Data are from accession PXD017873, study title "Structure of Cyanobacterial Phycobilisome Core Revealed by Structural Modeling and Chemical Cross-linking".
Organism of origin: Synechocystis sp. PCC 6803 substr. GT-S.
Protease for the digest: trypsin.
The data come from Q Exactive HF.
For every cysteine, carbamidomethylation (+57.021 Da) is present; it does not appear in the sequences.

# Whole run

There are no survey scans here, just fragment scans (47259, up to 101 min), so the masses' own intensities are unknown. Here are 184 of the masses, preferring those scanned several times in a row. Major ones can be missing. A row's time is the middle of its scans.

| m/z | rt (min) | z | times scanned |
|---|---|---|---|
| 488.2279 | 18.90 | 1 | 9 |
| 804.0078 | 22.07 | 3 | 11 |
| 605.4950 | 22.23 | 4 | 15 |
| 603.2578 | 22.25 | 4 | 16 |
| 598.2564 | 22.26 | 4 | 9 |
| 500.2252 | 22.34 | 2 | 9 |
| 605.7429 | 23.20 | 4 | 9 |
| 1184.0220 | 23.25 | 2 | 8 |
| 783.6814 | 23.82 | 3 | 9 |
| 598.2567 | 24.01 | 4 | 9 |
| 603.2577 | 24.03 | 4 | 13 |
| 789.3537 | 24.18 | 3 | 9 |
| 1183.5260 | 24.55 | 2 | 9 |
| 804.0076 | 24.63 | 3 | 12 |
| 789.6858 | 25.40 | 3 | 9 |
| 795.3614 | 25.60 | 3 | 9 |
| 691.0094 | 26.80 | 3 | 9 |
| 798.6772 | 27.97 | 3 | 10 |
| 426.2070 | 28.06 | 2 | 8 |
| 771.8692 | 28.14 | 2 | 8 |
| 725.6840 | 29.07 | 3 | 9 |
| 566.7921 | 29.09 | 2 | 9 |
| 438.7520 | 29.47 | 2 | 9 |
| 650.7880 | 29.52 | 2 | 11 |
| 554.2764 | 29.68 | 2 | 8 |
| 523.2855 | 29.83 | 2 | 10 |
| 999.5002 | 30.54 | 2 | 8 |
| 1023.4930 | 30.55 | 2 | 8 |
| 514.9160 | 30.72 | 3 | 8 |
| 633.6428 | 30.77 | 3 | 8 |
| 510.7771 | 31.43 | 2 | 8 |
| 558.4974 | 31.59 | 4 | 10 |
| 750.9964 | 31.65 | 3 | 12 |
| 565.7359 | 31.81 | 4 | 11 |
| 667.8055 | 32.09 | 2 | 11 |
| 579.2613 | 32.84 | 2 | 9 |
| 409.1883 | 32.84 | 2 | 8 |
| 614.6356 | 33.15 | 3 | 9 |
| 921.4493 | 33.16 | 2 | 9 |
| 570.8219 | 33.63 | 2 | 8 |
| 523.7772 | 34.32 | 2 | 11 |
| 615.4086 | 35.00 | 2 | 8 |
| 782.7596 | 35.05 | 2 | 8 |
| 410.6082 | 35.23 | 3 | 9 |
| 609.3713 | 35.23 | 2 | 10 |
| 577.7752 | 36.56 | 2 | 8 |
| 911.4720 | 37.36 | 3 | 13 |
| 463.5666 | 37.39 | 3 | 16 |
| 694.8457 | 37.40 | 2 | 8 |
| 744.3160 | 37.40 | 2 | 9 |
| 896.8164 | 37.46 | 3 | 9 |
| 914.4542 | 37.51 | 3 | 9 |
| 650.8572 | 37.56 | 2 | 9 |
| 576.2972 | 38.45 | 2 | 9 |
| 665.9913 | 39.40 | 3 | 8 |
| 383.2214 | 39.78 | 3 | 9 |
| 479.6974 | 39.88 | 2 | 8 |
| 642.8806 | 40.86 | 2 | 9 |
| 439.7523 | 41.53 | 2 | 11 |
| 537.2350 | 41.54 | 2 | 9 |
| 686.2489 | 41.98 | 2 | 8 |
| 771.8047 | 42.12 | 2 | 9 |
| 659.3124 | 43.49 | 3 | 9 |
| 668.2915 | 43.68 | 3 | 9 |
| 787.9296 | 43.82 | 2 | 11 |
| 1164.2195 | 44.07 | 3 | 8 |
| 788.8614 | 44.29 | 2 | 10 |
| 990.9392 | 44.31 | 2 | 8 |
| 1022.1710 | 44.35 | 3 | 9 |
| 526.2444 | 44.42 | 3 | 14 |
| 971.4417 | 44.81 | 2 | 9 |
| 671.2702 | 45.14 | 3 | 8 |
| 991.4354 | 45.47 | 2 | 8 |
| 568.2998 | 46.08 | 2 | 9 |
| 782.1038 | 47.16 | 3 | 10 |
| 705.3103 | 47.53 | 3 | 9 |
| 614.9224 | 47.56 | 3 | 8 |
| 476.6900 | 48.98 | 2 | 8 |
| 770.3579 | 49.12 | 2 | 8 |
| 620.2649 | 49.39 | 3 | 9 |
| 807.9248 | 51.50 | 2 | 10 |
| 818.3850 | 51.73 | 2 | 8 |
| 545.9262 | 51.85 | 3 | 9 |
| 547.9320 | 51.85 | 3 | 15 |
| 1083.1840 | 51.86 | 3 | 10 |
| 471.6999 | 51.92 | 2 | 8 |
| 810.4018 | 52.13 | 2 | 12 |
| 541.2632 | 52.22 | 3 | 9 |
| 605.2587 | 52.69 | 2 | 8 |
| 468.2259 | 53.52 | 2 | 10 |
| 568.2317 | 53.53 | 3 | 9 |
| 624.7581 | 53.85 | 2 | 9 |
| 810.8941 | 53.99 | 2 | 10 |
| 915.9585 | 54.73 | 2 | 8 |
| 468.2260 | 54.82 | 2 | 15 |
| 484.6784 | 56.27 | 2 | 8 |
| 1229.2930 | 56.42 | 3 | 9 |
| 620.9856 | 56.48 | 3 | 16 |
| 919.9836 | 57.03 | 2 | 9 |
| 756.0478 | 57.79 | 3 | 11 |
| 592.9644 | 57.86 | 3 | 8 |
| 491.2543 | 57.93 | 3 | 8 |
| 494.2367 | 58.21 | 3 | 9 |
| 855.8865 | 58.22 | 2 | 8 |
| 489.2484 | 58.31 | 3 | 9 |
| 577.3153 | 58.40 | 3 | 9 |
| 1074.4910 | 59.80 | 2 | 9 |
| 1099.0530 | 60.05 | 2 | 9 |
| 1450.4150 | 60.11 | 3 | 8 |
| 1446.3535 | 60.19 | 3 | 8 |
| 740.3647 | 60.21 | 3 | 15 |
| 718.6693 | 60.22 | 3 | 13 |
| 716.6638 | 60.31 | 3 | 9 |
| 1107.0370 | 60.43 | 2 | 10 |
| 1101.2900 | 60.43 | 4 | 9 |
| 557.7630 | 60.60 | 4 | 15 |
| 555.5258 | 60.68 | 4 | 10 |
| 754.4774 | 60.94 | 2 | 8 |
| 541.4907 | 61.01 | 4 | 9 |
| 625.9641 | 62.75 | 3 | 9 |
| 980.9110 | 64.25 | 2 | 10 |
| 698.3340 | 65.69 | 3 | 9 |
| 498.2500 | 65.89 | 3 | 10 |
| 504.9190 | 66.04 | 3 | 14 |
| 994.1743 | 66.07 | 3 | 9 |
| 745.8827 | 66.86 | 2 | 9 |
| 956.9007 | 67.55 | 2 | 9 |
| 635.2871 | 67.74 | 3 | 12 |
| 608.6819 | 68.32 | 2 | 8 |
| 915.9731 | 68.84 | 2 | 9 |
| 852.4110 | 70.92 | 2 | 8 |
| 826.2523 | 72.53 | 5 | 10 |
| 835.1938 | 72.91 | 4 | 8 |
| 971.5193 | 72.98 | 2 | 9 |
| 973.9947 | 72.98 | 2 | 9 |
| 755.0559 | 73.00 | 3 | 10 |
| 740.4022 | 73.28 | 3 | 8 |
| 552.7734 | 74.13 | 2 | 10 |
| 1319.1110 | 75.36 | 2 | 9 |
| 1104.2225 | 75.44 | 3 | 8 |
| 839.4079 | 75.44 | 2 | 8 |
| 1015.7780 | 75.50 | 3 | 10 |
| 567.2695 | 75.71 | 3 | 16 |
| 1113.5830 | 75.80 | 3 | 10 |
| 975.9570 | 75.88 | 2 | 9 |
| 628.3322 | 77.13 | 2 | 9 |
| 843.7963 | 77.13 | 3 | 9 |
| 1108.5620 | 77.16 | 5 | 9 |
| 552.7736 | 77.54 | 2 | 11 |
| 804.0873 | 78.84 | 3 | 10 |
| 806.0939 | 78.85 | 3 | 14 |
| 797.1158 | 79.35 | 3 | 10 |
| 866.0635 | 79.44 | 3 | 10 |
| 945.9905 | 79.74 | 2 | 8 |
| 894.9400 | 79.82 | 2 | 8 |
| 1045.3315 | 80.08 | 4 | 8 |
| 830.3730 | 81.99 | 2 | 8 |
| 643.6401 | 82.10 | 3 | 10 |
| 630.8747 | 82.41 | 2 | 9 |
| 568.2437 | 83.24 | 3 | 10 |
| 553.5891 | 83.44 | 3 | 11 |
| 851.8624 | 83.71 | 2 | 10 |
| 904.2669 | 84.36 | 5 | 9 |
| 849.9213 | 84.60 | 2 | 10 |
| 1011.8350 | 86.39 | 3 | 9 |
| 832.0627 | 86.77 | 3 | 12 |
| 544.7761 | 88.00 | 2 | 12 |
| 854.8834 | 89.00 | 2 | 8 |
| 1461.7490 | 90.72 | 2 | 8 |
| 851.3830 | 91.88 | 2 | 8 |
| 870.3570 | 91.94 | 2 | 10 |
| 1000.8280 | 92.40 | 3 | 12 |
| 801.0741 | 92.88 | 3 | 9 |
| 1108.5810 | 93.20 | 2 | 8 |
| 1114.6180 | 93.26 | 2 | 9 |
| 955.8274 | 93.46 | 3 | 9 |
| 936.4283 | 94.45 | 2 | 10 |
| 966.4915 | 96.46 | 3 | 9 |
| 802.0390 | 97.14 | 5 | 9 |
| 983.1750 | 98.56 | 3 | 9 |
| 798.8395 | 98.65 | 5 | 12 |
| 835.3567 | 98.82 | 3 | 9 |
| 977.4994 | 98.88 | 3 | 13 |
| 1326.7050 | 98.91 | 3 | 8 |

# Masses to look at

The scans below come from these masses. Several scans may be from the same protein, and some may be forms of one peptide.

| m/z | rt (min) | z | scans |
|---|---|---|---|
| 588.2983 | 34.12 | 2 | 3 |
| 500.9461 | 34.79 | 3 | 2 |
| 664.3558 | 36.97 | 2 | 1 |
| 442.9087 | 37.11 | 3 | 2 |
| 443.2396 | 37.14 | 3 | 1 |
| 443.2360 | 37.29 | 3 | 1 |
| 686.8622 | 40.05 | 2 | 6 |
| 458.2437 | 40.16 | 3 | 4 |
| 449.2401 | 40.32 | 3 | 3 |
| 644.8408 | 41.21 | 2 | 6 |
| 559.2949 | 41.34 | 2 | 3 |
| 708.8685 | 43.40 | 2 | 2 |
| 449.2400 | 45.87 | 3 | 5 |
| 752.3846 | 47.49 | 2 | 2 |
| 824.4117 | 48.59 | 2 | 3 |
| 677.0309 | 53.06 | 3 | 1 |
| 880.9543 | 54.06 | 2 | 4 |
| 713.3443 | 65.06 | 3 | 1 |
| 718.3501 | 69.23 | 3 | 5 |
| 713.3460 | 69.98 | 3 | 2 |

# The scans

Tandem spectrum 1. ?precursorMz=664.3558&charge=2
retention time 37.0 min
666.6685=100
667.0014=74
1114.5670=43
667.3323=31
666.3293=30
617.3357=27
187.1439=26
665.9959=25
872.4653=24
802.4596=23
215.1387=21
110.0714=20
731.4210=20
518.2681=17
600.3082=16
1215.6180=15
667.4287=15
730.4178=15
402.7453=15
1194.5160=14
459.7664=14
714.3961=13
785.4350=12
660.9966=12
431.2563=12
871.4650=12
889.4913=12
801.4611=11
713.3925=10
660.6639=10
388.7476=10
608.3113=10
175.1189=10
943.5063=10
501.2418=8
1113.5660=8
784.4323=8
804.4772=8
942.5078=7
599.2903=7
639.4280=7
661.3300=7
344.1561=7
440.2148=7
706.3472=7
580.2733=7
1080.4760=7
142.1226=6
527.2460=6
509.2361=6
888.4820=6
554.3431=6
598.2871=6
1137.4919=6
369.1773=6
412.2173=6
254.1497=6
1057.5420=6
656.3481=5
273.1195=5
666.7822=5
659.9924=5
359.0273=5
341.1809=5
Peak annotations:
y1 175.1189
a2 187.1439
b2 215.1387
b3-H2O 254.1497
internal SNA 273.1195
a4 341.1809
internal SNAA 344.1561
b4 369.1773
a5 412.2173
b5 440.2148
y5-NH3 501.2418
b6-H2O 509.2361
y5 518.2681
b6 527.2460
b7-H2O 580.2733
b7 598.2871
y13-NH3++ 599.2903
y6-NH3 600.3082
y6 617.3357
y7-NH3 713.3925
y7 730.4178
y8-NH3 784.4323
y8 801.4611
y9-NH3 871.4650
y9 888.4820
y10-NH3 942.5078
y12 1113.5660
Best hit: ITGN[Ammonia-loss]ASAIVSNAAR
Chance of being right: 0.30
Source protein: C-phycocyanin beta subunit (cpcB, Q54714), if the peptide is right

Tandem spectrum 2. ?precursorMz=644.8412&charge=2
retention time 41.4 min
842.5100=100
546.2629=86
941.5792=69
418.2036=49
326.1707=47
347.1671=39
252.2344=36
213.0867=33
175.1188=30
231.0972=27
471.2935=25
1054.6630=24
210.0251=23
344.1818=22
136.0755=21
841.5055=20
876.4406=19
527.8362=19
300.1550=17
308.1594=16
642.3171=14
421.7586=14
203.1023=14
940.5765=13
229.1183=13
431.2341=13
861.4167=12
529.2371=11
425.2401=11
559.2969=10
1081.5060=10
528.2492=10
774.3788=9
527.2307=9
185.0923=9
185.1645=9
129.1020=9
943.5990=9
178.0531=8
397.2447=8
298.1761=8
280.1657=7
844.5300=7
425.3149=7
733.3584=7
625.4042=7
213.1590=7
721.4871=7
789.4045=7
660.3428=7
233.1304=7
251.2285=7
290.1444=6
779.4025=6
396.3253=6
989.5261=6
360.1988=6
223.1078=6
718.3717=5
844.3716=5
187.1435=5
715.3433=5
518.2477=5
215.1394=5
Peak annotations:
y1-H2O 129.1020
b2 229.1183
b3 300.1550
y7 718.3717
y8 789.4045
y9 876.4406
y10 989.5261
Best hit: LDALSATVAEGNK
Chance of being right: 0.90
Source protein: C-phycocyanin beta subunit (cpcB, Q54714)

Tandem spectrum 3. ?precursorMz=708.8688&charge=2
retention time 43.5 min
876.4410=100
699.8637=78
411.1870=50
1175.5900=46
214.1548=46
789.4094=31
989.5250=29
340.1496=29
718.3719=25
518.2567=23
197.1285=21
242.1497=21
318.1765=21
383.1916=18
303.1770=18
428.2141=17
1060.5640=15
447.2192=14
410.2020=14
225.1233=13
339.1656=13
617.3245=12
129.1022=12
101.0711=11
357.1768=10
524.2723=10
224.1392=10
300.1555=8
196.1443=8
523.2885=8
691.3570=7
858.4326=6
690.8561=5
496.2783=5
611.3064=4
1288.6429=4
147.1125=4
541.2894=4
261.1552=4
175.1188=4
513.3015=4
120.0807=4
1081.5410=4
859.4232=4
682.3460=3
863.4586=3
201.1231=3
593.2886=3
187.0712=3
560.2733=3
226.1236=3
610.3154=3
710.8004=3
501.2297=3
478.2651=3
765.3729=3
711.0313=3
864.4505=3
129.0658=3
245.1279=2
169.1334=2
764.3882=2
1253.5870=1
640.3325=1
Against scan 2, the neutral mass is about 128.06 Da heavier. The peaks in common include that scan's y7, y8, y9 and y10. Shifted by that mass: that scan's b2 to 357.1768 (b3 here), b3 to 428.2141 (b4 here).
Peak annotations:
a1 101.0711
y1-H2O 129.1022
y1 147.1125
internal DA 187.0712
internal LS 201.1231
a2 214.1548
b2-H2O 224.1392
b2-NH3 225.1233
b2 242.1497
y2 261.1552
internal LDA 300.1555
y3 318.1765
b3-H2O 339.1656
b3-NH3 340.1496
b3 357.1768
b4-H2O 410.2020
b4-NH3 411.1870
b4 428.2141
y4 447.2192
y5-NH3 501.2297
y5 518.2567
b5-H2O 523.2885
b5-NH3 524.2723
b6-H2O 610.3154
b6-NH3 611.3064
y6 617.3245
b7-NH3 682.3460
p-H2O++ 699.8637
y7 718.3719
y8 789.4094
y9-H2O 858.4326
y9 876.4410
y10 989.5250
y11 1060.5640
b11-H2O 1081.5410
y12 1175.5900
Best hit: QLDALSATVAEGNK
Chance of being right: 0.99
Source protein: C-phycocyanin beta subunit (cpcB, Q54714)

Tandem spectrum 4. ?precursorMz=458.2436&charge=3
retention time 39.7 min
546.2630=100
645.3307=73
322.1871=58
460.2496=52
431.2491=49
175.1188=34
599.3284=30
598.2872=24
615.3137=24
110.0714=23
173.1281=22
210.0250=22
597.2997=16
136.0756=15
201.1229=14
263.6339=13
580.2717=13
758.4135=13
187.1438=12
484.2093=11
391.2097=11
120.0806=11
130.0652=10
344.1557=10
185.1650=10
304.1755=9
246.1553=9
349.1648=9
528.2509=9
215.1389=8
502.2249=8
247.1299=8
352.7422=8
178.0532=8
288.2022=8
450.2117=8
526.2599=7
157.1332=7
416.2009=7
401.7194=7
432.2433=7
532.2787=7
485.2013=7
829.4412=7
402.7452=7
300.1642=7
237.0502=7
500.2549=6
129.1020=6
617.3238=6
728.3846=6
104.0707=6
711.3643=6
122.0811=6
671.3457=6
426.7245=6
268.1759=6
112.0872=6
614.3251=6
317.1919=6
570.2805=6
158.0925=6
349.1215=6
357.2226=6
Peak annotations:
immonium R-NH3 112.0872
y1-NH3 158.0925
y1 175.1188
a2 187.1438
b2 215.1389
y2 246.1553
y3-NH3 300.1642
y3 317.1919
internal TGNA 344.1557
b6-H2O 526.2599
y5-H2O 528.2509
y5 546.2630
b7-H2O 597.2997
b7-NH3 598.2872
b7 615.3137
y6 645.3307
b8-NH3 711.3643
b8 728.3846
y7 758.4135
Best hit: ITGNASAIVS[Formyl]NAAR
Chance of being right: 0.90
Source protein: C-phycocyanin beta subunit (cpcB, Q54714)

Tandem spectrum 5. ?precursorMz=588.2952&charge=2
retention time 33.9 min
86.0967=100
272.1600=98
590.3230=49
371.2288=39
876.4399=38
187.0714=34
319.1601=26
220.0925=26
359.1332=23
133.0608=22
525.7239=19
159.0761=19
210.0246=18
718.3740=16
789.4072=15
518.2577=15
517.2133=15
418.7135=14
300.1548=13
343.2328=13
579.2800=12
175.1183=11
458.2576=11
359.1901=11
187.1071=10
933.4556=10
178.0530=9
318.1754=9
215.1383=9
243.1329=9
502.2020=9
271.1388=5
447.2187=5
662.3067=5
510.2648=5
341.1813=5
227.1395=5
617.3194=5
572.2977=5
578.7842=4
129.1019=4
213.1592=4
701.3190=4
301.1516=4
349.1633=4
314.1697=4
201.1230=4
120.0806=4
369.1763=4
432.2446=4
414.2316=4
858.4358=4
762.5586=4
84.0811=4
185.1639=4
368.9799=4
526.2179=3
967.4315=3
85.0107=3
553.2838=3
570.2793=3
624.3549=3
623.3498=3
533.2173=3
Relative to scan 2, the neutral mass is about 113.09 Da lighter. Recurring here: that scan's y7, y8 and y9.
Peak annotations:
immonium K-NH3 84.0811
immonium L/I 86.0967
y1-H2O 129.1019
a2 159.0761
b2 187.0714
internal LS 201.1230
a3 272.1600
b3 300.1548
y3-NH3 301.1516
y3 318.1754
internal SATV 359.1901
b4-H2O 369.1763
y4 447.2187
y5 518.2577
y6 617.3194
y7 718.3740
y8 789.4072
y9 876.4399
Best hit: DALSATVAEGNK
Chance of being right: 0.90
Source protein: C-phycocyanin beta subunit (cpcB, Q54714)

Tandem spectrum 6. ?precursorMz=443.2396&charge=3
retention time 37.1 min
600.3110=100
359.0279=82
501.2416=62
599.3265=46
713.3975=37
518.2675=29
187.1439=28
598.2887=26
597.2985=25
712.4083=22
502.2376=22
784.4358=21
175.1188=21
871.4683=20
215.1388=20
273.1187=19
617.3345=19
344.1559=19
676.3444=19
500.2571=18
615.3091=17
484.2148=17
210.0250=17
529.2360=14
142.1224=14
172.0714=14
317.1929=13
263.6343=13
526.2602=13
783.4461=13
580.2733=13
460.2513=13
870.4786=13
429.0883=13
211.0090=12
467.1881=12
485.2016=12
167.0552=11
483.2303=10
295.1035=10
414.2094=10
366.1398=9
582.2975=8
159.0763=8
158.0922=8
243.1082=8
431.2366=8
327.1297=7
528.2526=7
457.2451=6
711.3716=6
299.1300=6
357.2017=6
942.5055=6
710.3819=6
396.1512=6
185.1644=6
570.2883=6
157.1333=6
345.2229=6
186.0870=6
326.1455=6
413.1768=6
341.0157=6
Peak annotations: none made
Best hit: unidentified

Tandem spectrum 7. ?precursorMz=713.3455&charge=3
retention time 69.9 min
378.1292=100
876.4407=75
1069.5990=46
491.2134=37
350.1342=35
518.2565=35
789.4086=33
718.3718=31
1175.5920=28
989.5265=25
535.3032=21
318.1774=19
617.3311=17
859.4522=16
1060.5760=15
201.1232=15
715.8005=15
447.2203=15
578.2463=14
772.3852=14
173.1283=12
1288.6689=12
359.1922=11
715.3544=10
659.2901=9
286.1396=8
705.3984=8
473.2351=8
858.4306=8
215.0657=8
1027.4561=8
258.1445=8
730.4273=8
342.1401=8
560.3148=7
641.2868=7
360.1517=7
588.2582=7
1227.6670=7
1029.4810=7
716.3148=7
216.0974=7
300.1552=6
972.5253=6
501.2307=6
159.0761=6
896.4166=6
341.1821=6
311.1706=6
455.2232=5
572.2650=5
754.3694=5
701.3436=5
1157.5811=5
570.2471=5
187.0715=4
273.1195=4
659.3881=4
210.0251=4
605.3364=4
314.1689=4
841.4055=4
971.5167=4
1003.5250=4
Relative to scan 3, the neutral mass is about 721.29 Da heavier. The peaks in common include that scan's y4, y5, y6, y7, y8, y9, y10 and y12.
Peak annotations:
internal SA 159.0761
internal LS-CO 173.1283
a2 187.0715
internal LS 201.1232
b2 215.0657
internal SQ 216.0974
internal LSG 258.1445
internal GSQ 273.1195
internal LDA 300.1552
y3 318.1774
a3 350.1342
internal SATV 359.1922
internal SGSQ 360.1517
b3 378.1292
y4 447.2203
b4 491.2134
y5-NH3 501.2307
y5 518.2565
b5 578.2463
y6 617.3311
y7-NH3 701.3436
y7 718.3718
y8-NH3 772.3852
y8 789.4086
y9-H2O 858.4306
y9 876.4407
y10-H2O 971.5167
y10 989.5265
y12-H2O 1157.5811
y12 1175.5920
y13 1288.6689
Best hit: [Formyl]-GEYLSGSQLDALSATVAEGNK
Chance of being right: 0.90
Source protein: C-phycocyanin beta subunit (cpcB, Q54714)

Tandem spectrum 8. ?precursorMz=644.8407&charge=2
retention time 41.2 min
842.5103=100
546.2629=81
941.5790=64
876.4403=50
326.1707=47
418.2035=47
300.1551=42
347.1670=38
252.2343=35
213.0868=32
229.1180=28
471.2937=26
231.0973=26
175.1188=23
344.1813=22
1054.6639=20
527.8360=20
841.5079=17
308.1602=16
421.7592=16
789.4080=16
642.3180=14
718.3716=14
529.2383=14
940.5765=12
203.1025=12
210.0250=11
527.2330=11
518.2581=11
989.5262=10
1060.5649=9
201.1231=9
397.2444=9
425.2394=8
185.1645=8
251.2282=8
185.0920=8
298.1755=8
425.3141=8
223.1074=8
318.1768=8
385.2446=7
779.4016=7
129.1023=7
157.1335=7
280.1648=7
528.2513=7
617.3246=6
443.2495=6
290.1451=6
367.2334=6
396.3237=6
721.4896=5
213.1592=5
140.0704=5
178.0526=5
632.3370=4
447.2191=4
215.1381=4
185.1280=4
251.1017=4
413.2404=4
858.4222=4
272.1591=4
Same precursor as scan 2 and at about the same time. Shared peaks include that scan's b2, b3, y7, y8, y9 and y10.
Peak annotations:
y1-H2O 129.1023
a2 201.1231
b2 229.1180
a3 272.1591
b3 300.1551
y3 318.1768
a4 385.2446
b4 413.2404
y4 447.2191
y5 518.2581
y6 617.3246
y7 718.3716
y8 789.4080
y9-H2O 858.4222
y9 876.4403
y10 989.5262
y11 1060.5649
Best hit: LDALSATVAEGNK
Chance of being right: 0.99
Source protein: C-phycocyanin beta subunit (cpcB, Q54714)

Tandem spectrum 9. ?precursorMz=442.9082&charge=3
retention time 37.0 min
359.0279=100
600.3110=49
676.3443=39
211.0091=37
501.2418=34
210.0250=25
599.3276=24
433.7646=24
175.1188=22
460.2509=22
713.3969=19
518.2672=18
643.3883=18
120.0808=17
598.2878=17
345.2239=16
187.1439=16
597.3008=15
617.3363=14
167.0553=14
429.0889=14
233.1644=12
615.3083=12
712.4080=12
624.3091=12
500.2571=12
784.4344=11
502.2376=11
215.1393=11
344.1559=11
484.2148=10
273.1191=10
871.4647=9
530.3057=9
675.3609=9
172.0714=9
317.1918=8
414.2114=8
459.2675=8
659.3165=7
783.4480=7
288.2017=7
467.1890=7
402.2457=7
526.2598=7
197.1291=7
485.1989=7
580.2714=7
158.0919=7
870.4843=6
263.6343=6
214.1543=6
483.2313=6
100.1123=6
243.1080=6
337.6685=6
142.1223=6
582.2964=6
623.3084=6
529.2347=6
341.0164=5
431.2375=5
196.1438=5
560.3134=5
Peak annotations: none made
Best hit: not identified

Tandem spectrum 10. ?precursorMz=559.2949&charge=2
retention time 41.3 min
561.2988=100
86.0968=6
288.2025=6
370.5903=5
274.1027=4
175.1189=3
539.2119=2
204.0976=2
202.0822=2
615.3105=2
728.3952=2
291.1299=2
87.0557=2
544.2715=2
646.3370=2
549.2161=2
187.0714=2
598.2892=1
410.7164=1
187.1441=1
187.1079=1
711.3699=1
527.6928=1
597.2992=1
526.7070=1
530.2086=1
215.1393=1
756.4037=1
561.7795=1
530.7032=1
Against scan 4, this peptide measures about 255.13 Da lighter. Shared peaks include scan 4's b2, b7 and b8. Shifted by that mass: scan 4's y5 to 291.1299 (y3 here).
Peak annotations:
immonium L/I 86.0968
immonium N 87.0557
y2-NH3 187.0714
a2 187.1441
y2 204.0976
b2 215.1393
y3-NH3 274.1027
y3 291.1299
b6 544.2715
b7-H2O 597.2992
b7-NH3 598.2892
b7 615.3105
b8-NH3 711.3699
b8 728.3952
Best hit: ITGNASAIVSNA
Chance of being right: 0.99
Source protein: C-phycocyanin beta subunit (cpcB, Q54714)

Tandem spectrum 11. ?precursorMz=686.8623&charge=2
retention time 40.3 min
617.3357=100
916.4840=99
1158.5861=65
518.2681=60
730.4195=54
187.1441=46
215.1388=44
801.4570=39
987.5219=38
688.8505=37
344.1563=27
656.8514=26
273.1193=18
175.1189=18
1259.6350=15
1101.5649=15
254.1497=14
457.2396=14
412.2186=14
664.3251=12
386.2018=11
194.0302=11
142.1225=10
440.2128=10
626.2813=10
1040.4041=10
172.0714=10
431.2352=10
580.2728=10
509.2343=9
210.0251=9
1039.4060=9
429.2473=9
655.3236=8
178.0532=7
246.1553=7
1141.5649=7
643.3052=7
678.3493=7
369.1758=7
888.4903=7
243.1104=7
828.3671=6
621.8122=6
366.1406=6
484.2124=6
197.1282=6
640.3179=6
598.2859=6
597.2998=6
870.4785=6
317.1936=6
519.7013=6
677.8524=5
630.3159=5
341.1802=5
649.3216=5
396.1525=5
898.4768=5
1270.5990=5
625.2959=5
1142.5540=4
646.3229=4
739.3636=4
The same neutral mass as scan 4, at another charge. A modification may sit on another residue here, which would move the fragments between the two sites. Recurring here: that scan's b2, y1, y2 and y3.
Peak annotations:
internal GN 172.0714
y1 175.1189
a2 187.1441
b2-H2O 197.1282
b2 215.1388
internal GNA 243.1104
y2 246.1553
b3-H2O 254.1497
internal TGN 273.1193
y3 317.1936
internal TGNA 344.1563
b4-NH3 369.1758
b4 386.2018
a5 429.2473
y4 431.2352
b5-NH3 440.2128
b5 457.2396
y5 518.2681
y6 617.3357
y13-NH3++ 621.8122
b7-H2O 625.2959
b7-NH3 626.2813
y13++ 630.3159
b7 643.3052
p-H2O++ 677.8524
p-NH3++ 678.3493
y7 730.4195
b8-NH3 739.3636
y8 801.4570
y9-H2O 898.4768
y9 916.4840
y10 987.5219
y11 1101.5649
y12-NH3 1141.5649
y12 1158.5861
y13 1259.6350
Best hit: ITGNAS[Formyl]AIVSNAAR
Chance of being right: 0.90
Source protein: C-phycocyanin beta subunit (cpcB, Q54714)

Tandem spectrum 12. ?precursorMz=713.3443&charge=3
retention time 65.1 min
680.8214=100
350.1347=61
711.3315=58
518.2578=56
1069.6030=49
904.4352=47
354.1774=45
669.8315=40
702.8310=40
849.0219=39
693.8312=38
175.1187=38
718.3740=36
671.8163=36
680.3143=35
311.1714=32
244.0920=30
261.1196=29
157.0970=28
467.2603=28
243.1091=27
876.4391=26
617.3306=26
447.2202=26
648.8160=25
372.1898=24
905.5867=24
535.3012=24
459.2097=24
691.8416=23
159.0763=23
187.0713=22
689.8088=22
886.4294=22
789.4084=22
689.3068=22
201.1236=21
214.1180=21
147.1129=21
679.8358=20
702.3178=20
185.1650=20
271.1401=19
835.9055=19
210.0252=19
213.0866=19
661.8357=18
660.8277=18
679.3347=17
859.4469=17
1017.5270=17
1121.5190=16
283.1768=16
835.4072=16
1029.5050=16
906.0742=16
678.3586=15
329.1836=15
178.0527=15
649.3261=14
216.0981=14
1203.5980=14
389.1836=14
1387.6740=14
Same precursor as scan 7, but 5 min earlier. A modification may sit on another residue here, which would move the fragments between the two sites. Shared peaks include that scan's y4, y5, y6, y7 and y8.
Peak annotations:
y1 147.1129
a2 159.0763
b2 187.0713
internal SQL-H2O 311.1714
internal SQL 329.1836
b3 350.1347
y4 447.2202
y5 518.2578
y6 617.3306
y7 718.3740
y8 789.4084
y9-H2O 886.4294
y9 904.4352
y10 1017.5270
b11 1121.5190
y12 1203.5980
Best hit: GEYLSGSQLDALS[Formyl]ATVAEGNK
Chance of being right: 0.90
Source protein: C-phycocyanin beta subunit (cpcB, Q54714)

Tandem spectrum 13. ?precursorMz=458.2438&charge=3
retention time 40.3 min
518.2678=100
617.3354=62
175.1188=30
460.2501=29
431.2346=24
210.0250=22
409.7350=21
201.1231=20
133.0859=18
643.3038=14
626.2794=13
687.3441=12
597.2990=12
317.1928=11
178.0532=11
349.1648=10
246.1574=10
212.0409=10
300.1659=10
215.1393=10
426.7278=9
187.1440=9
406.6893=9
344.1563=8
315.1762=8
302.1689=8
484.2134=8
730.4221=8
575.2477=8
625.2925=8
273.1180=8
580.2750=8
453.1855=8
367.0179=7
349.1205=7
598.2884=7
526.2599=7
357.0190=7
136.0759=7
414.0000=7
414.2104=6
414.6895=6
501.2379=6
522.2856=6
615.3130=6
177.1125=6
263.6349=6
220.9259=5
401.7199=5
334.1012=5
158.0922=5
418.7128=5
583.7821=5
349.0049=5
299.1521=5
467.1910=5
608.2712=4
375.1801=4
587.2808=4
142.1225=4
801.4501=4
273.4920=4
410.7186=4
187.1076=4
The same neutral mass as scan 11, at another charge and at about the same time. The peaks in common include scan 11's y1, y2, y3, y4, y5, y6, y7 and y8.
Peak annotations:
y1-NH3 158.0922
y1 175.1188
internal VS 187.1076
a2 187.1440
b2 215.1393
y2 246.1574
internal TGN 273.1180
y3-NH3 300.1659
y3 317.1928
internal TGNA 344.1563
y4-NH3 414.2104
y4 431.2346
y5-NH3 501.2379
y5 518.2678
a7 615.3130
y6 617.3354
b7-H2O 625.2925
b7-NH3 626.2794
b7 643.3038
y7 730.4221
y8 801.4501
Best hit: ITGNAS[Formyl]AIVSNAAR
Chance of being right: 0.65
Other candidates: [Formyl]-ITGNASAIVSNAAR (confidence 0.15)
The peaks do not settle the modification site.
Source protein: C-phycocyanin beta subunit (cpcB, Q54714), if the peptide is right

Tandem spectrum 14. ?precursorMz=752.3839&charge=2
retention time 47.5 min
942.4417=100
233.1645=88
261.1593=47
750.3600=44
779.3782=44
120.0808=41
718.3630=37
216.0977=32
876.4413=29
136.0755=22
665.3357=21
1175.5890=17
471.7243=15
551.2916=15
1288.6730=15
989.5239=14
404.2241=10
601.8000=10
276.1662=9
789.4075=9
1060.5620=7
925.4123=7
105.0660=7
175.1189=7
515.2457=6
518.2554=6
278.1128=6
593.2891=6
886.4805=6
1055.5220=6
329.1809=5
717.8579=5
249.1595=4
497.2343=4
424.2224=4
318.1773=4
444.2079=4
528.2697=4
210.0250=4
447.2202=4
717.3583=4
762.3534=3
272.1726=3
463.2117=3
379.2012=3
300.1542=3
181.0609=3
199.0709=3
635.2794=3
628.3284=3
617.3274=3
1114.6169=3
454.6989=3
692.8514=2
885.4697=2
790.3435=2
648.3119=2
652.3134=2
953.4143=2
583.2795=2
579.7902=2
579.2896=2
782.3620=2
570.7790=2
Relative to scan 3, this peptide measures about 87.03 Da heavier. Shared peaks include that scan's y4, y5, y6, y8, y9, y10, y11 and y12. Shifted by that mass: that scan's b2 to 329.1809 (b3 here), b3 to 444.2079 (b4 here), b4 to 515.2457 (b5 here).
Peak annotations:
b2-NH3 199.0709
b2 216.0977
internal LDA 300.1542
y3 318.1773
b3 329.1809
b4 444.2079
y4 447.2202
b5-H2O 497.2343
b5 515.2457
y5 518.2554
y12-H2O++ 579.2896
y12-NH3++ 579.7902
y6 617.3274
b6 628.3284
y8 789.4075
y9 876.4413
y10 989.5239
y11 1060.5620
y12 1175.5890
y13 1288.6730
Best hit: SQLDALSATVAEGNK
Chance of being right: 0.99
Source protein: C-phycocyanin beta subunit (cpcB, Q54714)

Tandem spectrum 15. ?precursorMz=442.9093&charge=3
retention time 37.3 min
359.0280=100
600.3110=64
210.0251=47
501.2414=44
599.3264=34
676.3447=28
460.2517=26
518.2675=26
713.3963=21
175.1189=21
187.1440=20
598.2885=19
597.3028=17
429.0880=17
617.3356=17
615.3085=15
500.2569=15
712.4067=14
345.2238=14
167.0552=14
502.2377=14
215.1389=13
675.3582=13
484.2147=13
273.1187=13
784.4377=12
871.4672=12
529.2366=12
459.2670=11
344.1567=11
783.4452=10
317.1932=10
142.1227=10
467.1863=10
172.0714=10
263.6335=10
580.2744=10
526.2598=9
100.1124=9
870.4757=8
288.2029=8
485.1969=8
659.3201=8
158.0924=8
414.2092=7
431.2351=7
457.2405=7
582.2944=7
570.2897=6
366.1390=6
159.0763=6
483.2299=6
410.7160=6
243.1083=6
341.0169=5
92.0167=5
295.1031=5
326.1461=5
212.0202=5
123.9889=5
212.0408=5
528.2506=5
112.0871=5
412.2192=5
Peak annotations: none made
Best hit: unidentified

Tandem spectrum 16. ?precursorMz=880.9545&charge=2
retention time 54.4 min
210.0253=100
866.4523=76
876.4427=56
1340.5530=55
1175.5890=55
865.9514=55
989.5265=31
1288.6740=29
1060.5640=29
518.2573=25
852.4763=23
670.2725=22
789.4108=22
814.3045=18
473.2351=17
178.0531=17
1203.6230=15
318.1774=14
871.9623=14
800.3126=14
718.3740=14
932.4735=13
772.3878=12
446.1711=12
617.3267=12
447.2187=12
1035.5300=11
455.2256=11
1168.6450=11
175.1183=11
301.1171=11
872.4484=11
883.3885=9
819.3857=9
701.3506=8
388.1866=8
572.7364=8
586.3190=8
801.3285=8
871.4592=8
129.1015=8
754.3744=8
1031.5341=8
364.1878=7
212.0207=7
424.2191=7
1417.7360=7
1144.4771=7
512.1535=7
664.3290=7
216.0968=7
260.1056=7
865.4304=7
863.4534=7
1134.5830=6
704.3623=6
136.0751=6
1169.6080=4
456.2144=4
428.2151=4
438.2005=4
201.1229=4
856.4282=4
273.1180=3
Against scan 14, the neutral mass is about 257.14 Da heavier. The peaks in common include scan 14's y5, y6, y8, y9, y10, y11, y12 and y13. Moved by the same mass: that scan's b2 to 473.2351 (b5 here), b3 to 586.3190 (b6 here), b4 to 701.3506 (b7 here), b5 to 772.3878 (b8 here).
Peak annotations:
y1-H2O 129.1015
b2 201.1229
internal GSQ 273.1180
internal EGN 301.1171
y3 318.1774
internal QLDA 428.2151
y4 447.2187
b5-H2O 455.2256
b5 473.2351
y5 518.2573
b6 586.3190
y6 617.3267
b7 701.3506
y7 718.3740
b8-H2O 754.3744
b8 772.3878
y8 789.4108
p-NH3++ 872.4484
y9 876.4427
y10 989.5265
y11 1060.5640
y12 1175.5890
y13 1288.6740
Best hit: LSGSQLDALSATVAEGNK
Chance of being right: 0.99
Source protein: C-phycocyanin beta subunit (cpcB, Q54714)

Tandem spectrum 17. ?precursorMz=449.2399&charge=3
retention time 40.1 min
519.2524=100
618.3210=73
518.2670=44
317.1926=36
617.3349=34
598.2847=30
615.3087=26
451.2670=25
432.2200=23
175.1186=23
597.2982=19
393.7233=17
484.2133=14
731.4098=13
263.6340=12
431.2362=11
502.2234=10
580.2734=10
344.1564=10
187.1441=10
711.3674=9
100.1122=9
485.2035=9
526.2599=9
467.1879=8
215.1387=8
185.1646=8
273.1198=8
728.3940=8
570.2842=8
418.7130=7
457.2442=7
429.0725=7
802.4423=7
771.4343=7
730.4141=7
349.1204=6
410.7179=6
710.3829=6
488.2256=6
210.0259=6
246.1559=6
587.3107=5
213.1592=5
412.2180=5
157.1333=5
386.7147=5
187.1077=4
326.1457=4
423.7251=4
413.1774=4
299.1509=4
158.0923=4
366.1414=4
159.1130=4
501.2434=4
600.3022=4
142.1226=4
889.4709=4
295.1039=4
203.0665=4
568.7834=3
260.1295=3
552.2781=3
Against scan 4, this peptide measures about 27.01 Da lighter. The peaks in common include scan 4's b2, b7, b8, y1, y2 and y3. Moved by the same mass: that scan's y5 to 519.2524, y6 to 618.3210, y7 to 731.4098.
Peak annotations:
y1-NH3 158.0923
internal VS-CO 159.1130
y1 175.1186
internal IV-CO 185.1646
internal VS 187.1077
a2 187.1441
internal SN[Deamidated] 203.0665
internal IV 213.1592
b2 215.1387
y2 246.1559
y5++ 260.1295
internal TGN 273.1198
y3 317.1926
internal TGNA 344.1564
y4 432.2200
b5 457.2442
y5-H2O 501.2434
y5-NH3 502.2234
y5 519.2524
b6-H2O 526.2599
a7 587.3107
b7-H2O 597.2982
b7-NH3 598.2847
b7 615.3087
y6 618.3210
b8-H2O 710.3829
b8-NH3 711.3674
b8 728.3940
y7 731.4098
y8 802.4423
y9 889.4709
Best hit: ITGNASAIVSN[Deamidated]AAR
Chance of being right: 0.99
Source protein: C-phycocyanin beta subunit (cpcB, Q54714)

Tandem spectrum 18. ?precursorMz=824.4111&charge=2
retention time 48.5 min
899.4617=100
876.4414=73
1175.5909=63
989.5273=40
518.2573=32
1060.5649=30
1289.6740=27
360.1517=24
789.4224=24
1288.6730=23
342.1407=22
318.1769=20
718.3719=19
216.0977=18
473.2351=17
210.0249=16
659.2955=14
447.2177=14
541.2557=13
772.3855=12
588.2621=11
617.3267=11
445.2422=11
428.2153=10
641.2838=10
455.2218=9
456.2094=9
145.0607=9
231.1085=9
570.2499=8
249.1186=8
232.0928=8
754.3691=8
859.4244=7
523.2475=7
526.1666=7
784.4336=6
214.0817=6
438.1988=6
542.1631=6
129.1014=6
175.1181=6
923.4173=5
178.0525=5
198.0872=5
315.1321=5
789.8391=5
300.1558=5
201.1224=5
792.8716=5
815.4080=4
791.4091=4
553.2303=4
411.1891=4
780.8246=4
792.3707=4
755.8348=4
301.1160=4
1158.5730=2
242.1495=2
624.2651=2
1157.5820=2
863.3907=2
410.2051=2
Against scan 16, this peptide measures about 113.09 Da lighter. Shared peaks include scan 16's y5, y6, y7, y9, y10, y11, y12 and y13. Moved by the same mass: that scan's b5 to 360.1517 (b4 here), b6 to 473.2351 (b5 here), b7 to 588.2621 (b6 here), b8 to 659.2955 (b7 here).
Peak annotations:
y1-H2O 129.1014
b2 145.0607
internal SQ-H2O 198.0872
internal LS 201.1224
b3-H2O 214.0817
internal SQ 216.0977
b3 232.0928
internal QL 242.1495
internal LDA 300.1558
internal EGN 301.1160
y3 318.1769
b4-H2O 342.1407
b4 360.1517
internal QLDA 428.2153
a5 445.2422
y4 447.2177
b5-H2O 455.2218
b5-NH3 456.2094
b5 473.2351
y5 518.2573
b6-H2O 570.2499
b6 588.2621
y6 617.3267
b7-H2O 641.2838
b7 659.2955
y7 718.3719
b8-H2O 754.3691
b8 772.3855
p-H2O++ 815.4080
y9 876.4414
y10 989.5273
y11 1060.5649
y12-H2O 1157.5820
y12-NH3 1158.5730
y12 1175.5909
y13 1288.6730
y13 M+1 1289.6740
Best hit: SGSQLDALSATVAEGNK
Chance of being right: 0.99
Source protein: C-phycocyanin beta subunit (cpcB, Q54714)

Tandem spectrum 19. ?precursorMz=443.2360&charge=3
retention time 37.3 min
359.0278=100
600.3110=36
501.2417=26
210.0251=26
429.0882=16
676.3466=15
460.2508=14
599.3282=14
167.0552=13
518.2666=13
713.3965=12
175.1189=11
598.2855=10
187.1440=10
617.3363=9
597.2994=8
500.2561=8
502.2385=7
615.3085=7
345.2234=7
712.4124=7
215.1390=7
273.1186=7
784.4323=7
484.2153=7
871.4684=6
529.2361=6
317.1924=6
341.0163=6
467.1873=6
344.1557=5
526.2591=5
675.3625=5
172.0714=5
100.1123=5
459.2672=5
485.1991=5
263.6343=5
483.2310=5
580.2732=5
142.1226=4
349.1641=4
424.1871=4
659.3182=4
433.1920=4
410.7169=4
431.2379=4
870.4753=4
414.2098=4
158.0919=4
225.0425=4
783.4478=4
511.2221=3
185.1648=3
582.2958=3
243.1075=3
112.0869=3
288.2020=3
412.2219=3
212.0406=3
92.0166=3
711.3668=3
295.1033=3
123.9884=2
Peak annotations: none made
Best hit: no peptide assigned

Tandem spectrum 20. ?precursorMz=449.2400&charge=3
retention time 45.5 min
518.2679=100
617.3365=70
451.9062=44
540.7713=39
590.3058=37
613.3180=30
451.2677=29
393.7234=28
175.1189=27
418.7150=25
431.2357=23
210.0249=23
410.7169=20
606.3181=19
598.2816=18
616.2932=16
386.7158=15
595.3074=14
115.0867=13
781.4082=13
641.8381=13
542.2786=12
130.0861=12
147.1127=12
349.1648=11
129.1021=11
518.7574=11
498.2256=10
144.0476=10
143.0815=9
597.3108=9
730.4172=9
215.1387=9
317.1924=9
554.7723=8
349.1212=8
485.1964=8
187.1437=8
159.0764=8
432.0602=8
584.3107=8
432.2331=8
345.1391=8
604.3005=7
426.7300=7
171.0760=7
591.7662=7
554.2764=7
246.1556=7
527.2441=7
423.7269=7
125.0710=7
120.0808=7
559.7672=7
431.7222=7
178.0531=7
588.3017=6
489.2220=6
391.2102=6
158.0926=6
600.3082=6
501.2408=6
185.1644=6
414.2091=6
Same precursor as scan 17, but 5 min later. A modification may sit on another residue here, which would move the fragments between the two sites. Recurring here: scan 17's b2, y1, y2 and y3.
Peak annotations:
y1-NH3 158.0926
y1 175.1189
a2 187.1437
b2 215.1387
y2 246.1556
y3 317.1924
internal TGN[Deamidated]A 345.1391
y4-NH3 414.2091
y4 431.2357
y5-NH3 501.2408
y5 518.2679
b6-H2O 527.2441
a7 588.3017
b7-H2O 598.2816
y6-NH3 600.3082
b7 616.2932
y6 617.3365
y7 730.4172
Best hit: ITGN[Deamidated]ASAIVSNAAR
Chance of being right: 0.95
Source protein: C-phycocyanin beta subunit (cpcB, Q54714)

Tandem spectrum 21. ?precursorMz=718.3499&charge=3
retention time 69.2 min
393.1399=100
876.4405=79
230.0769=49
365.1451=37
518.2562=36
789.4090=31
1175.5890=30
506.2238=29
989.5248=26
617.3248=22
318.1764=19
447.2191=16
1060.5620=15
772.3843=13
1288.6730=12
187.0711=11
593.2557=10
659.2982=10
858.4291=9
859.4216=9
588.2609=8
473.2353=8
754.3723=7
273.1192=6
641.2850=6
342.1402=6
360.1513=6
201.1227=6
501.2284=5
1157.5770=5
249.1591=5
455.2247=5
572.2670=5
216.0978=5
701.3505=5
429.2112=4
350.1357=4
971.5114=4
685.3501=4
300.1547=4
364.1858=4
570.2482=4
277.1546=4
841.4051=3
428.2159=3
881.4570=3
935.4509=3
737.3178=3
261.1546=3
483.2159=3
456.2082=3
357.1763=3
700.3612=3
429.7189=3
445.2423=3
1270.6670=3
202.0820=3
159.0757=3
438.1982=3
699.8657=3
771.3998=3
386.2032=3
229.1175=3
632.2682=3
Relative to scan 7, the neutral mass is about 15.01 Da heavier. Shared peaks include scan 7's y4, y5, y6, y8, y9, y10, y12 and y13. Shifted by that mass: scan 7's b2 to 230.0769, b3 to 393.1399, b4 to 506.2238, b5 to 593.2557.
Peak annotations:
internal SA 159.0757
internal DA 187.0711
internal LS 201.1227
a2 202.0820
internal SQ 216.0978
internal LD 229.1175
b2 230.0769
internal YL-CO 249.1591
y2 261.1546
internal GSQ 273.1192
internal YL 277.1546
internal LDA 300.1547
y3 318.1764
internal QLD 357.1763
internal SGSQ 360.1513
internal YLS 364.1858
a3 365.1451
y8-H2O++ 386.2032
b3 393.1399
internal QLDA 428.2159
y4-H2O 429.2112
y9-H2O++ 429.7189
y4 447.2191
y5-NH3 501.2284
b4 506.2238
y5 518.2562
b5 593.2557
y6 617.3248
b6-H2O 632.2682
y14-H2O++ 699.8657
y7-H2O 700.3612
y7-NH3 701.3505
y8-H2O 771.3998
y8-NH3 772.3843
y8 789.4090
y9-H2O 858.4291
y9-NH3 859.4216
y9 876.4405
y10-H2O 971.5114
y10 989.5248
y11 1060.5620
y12-H2O 1157.5770
y12 1175.5890
y13-H2O 1270.6670
y13 1288.6730
Best hit: [Carbamyl]-GEYLSGSQLDALSATVAEGNK
Chance of being right: 0.90
Source protein: C-phycocyanin beta subunit (cpcB, Q54714)

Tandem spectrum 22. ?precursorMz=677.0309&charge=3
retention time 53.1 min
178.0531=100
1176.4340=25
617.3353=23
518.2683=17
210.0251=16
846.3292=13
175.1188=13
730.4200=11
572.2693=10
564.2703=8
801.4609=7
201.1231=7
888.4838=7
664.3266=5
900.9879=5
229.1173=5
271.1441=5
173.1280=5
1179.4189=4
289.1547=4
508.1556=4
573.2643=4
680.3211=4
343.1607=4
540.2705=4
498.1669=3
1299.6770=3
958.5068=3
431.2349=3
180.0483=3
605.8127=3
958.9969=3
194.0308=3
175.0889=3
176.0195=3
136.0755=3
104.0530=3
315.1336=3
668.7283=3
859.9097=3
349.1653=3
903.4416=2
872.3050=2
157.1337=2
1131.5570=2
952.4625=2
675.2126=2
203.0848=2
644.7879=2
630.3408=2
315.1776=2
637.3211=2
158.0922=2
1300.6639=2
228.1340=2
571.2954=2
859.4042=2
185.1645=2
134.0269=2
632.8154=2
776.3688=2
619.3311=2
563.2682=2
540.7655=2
Against scan 11, this peptide measures about 656.36 Da heavier. The peaks in common include scan 11's y1, y4, y5, y6, y7 and y8. Moved by the same mass, divided by the ion's charge: scan 11's b7 to 1299.6770 (b13 here), y13++ to 958.5068 (y19++ here).
Peak annotations:
y1-NH3 158.0922
y1 175.1188
a2 201.1231
b2 229.1173
y4 431.2349
y5 518.2683
b11++ 571.2954
b12-H2O++ 605.8127
y6 617.3353
y7 730.4200
y8 801.4609
y9 888.4838
y18++ 900.9879
y19++ 958.5068
b13 1299.6770
Best hit: IDSVNRITGNASAIVSNAAR
Chance of being right: 0.90
Source protein: C-phycocyanin beta subunit (cpcB, Q54714)

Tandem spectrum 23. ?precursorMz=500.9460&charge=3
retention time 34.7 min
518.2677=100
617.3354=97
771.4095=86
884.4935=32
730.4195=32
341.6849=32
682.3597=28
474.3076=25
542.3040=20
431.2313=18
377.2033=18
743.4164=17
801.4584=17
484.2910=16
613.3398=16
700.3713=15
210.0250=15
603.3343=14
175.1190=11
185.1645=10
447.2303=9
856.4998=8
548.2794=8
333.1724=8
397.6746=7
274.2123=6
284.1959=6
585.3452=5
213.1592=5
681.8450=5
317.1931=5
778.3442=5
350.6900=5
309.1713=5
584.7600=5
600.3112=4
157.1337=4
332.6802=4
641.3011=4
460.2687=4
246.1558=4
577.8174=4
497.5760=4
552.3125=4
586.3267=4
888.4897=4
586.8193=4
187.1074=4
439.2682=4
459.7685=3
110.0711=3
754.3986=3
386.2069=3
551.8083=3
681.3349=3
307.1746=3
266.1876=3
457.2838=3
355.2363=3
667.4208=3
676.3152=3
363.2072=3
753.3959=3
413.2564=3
Relative to scan 22, the neutral mass is about 528.25 Da lighter. Shared peaks include scan 22's y1, y4, y5, y6, y7, y8 and y9. Moved by the same mass, divided by the ion's charge: that scan's b11++ to 307.1746 (b6++ here), b13 to 771.4095 (b8 here).
Peak annotations:
y1 175.1190
internal IV-CO 185.1645
internal VS 187.1074
internal IV 213.1592
y2 246.1558
internal AIV 284.1959
b6++ 307.1746
y6++ 309.1713
y3 317.1931
b7-H2O++ 341.6849
b7++ 350.6900
b8-H2O++ 377.2033
b8++ 386.2069
y4 431.2313
y5 518.2677
b5 542.3040
a6 585.3452
y6-NH3 600.3112
b6 613.3398
y6 617.3354
b7-H2O 682.3597
b7 700.3713
y7 730.4195
a8 743.4164
b8-H2O 753.3959
b8 771.4095
y8 801.4584
a9 856.4998
b9 884.4935
y9 888.4897
Best hit: RITGNASAIVSNAAR
Chance of being right: 0.99
Source protein: C-phycocyanin beta subunit (cpcB, Q54714)

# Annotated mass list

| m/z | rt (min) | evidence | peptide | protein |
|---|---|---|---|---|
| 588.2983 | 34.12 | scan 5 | DALSATVAEGNK | cpcB |
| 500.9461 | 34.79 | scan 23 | RITGNASAIVSNAAR | cpcB |
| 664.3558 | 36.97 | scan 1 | ITGN[Ammonia-loss]ASAIVSNAAR (only a guess) | cpcB, if the peptide is right |
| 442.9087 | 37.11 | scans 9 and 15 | no label | - |
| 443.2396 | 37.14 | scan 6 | no label | - |
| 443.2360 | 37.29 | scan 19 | no label | - |
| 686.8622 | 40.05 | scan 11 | ITGNAS[Formyl]AIVSNAAR | cpcB |
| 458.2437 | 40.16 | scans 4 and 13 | ITGNASAIVS[Formyl]NAAR | cpcB |
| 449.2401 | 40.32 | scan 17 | ITGNASAIVSN[Deamidated]AAR | cpcB |
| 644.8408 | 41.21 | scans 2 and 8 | LDALSATVAEGNK | cpcB |
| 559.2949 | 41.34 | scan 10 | ITGNASAIVSNA | cpcB |
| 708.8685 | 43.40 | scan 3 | QLDALSATVAEGNK | cpcB |
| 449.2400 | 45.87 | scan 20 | ITGN[Deamidated]ASAIVSNAAR | cpcB |
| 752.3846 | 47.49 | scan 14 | SQLDALSATVAEGNK | cpcB |
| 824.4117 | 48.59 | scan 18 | SGSQLDALSATVAEGNK | cpcB |
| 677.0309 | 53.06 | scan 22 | IDSVNRITGNASAIVSNAAR | cpcB |
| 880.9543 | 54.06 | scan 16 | LSGSQLDALSATVAEGNK | cpcB |
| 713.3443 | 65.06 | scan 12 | GEYLSGSQLDALS[Formyl]ATVAEGNK | cpcB |
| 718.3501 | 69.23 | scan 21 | [Carbamyl]-GEYLSGSQLDALSATVAEGNK | cpcB |
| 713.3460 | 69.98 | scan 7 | [Formyl]-GEYLSGSQLDALSATVAEGNK | cpcB |

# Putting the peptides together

- Scans 2, 3, 4, 5, 7, 8, 10, 11, 12, 14, 16, 17, 18, 20, 21, 22 and 23: 11 peptides of C-phycocyanin beta subunit (cpcB, Q54714). These scans cover residues 16-36 and 38-57 of its 172 residues. Scans 1 and 13 may belong here too.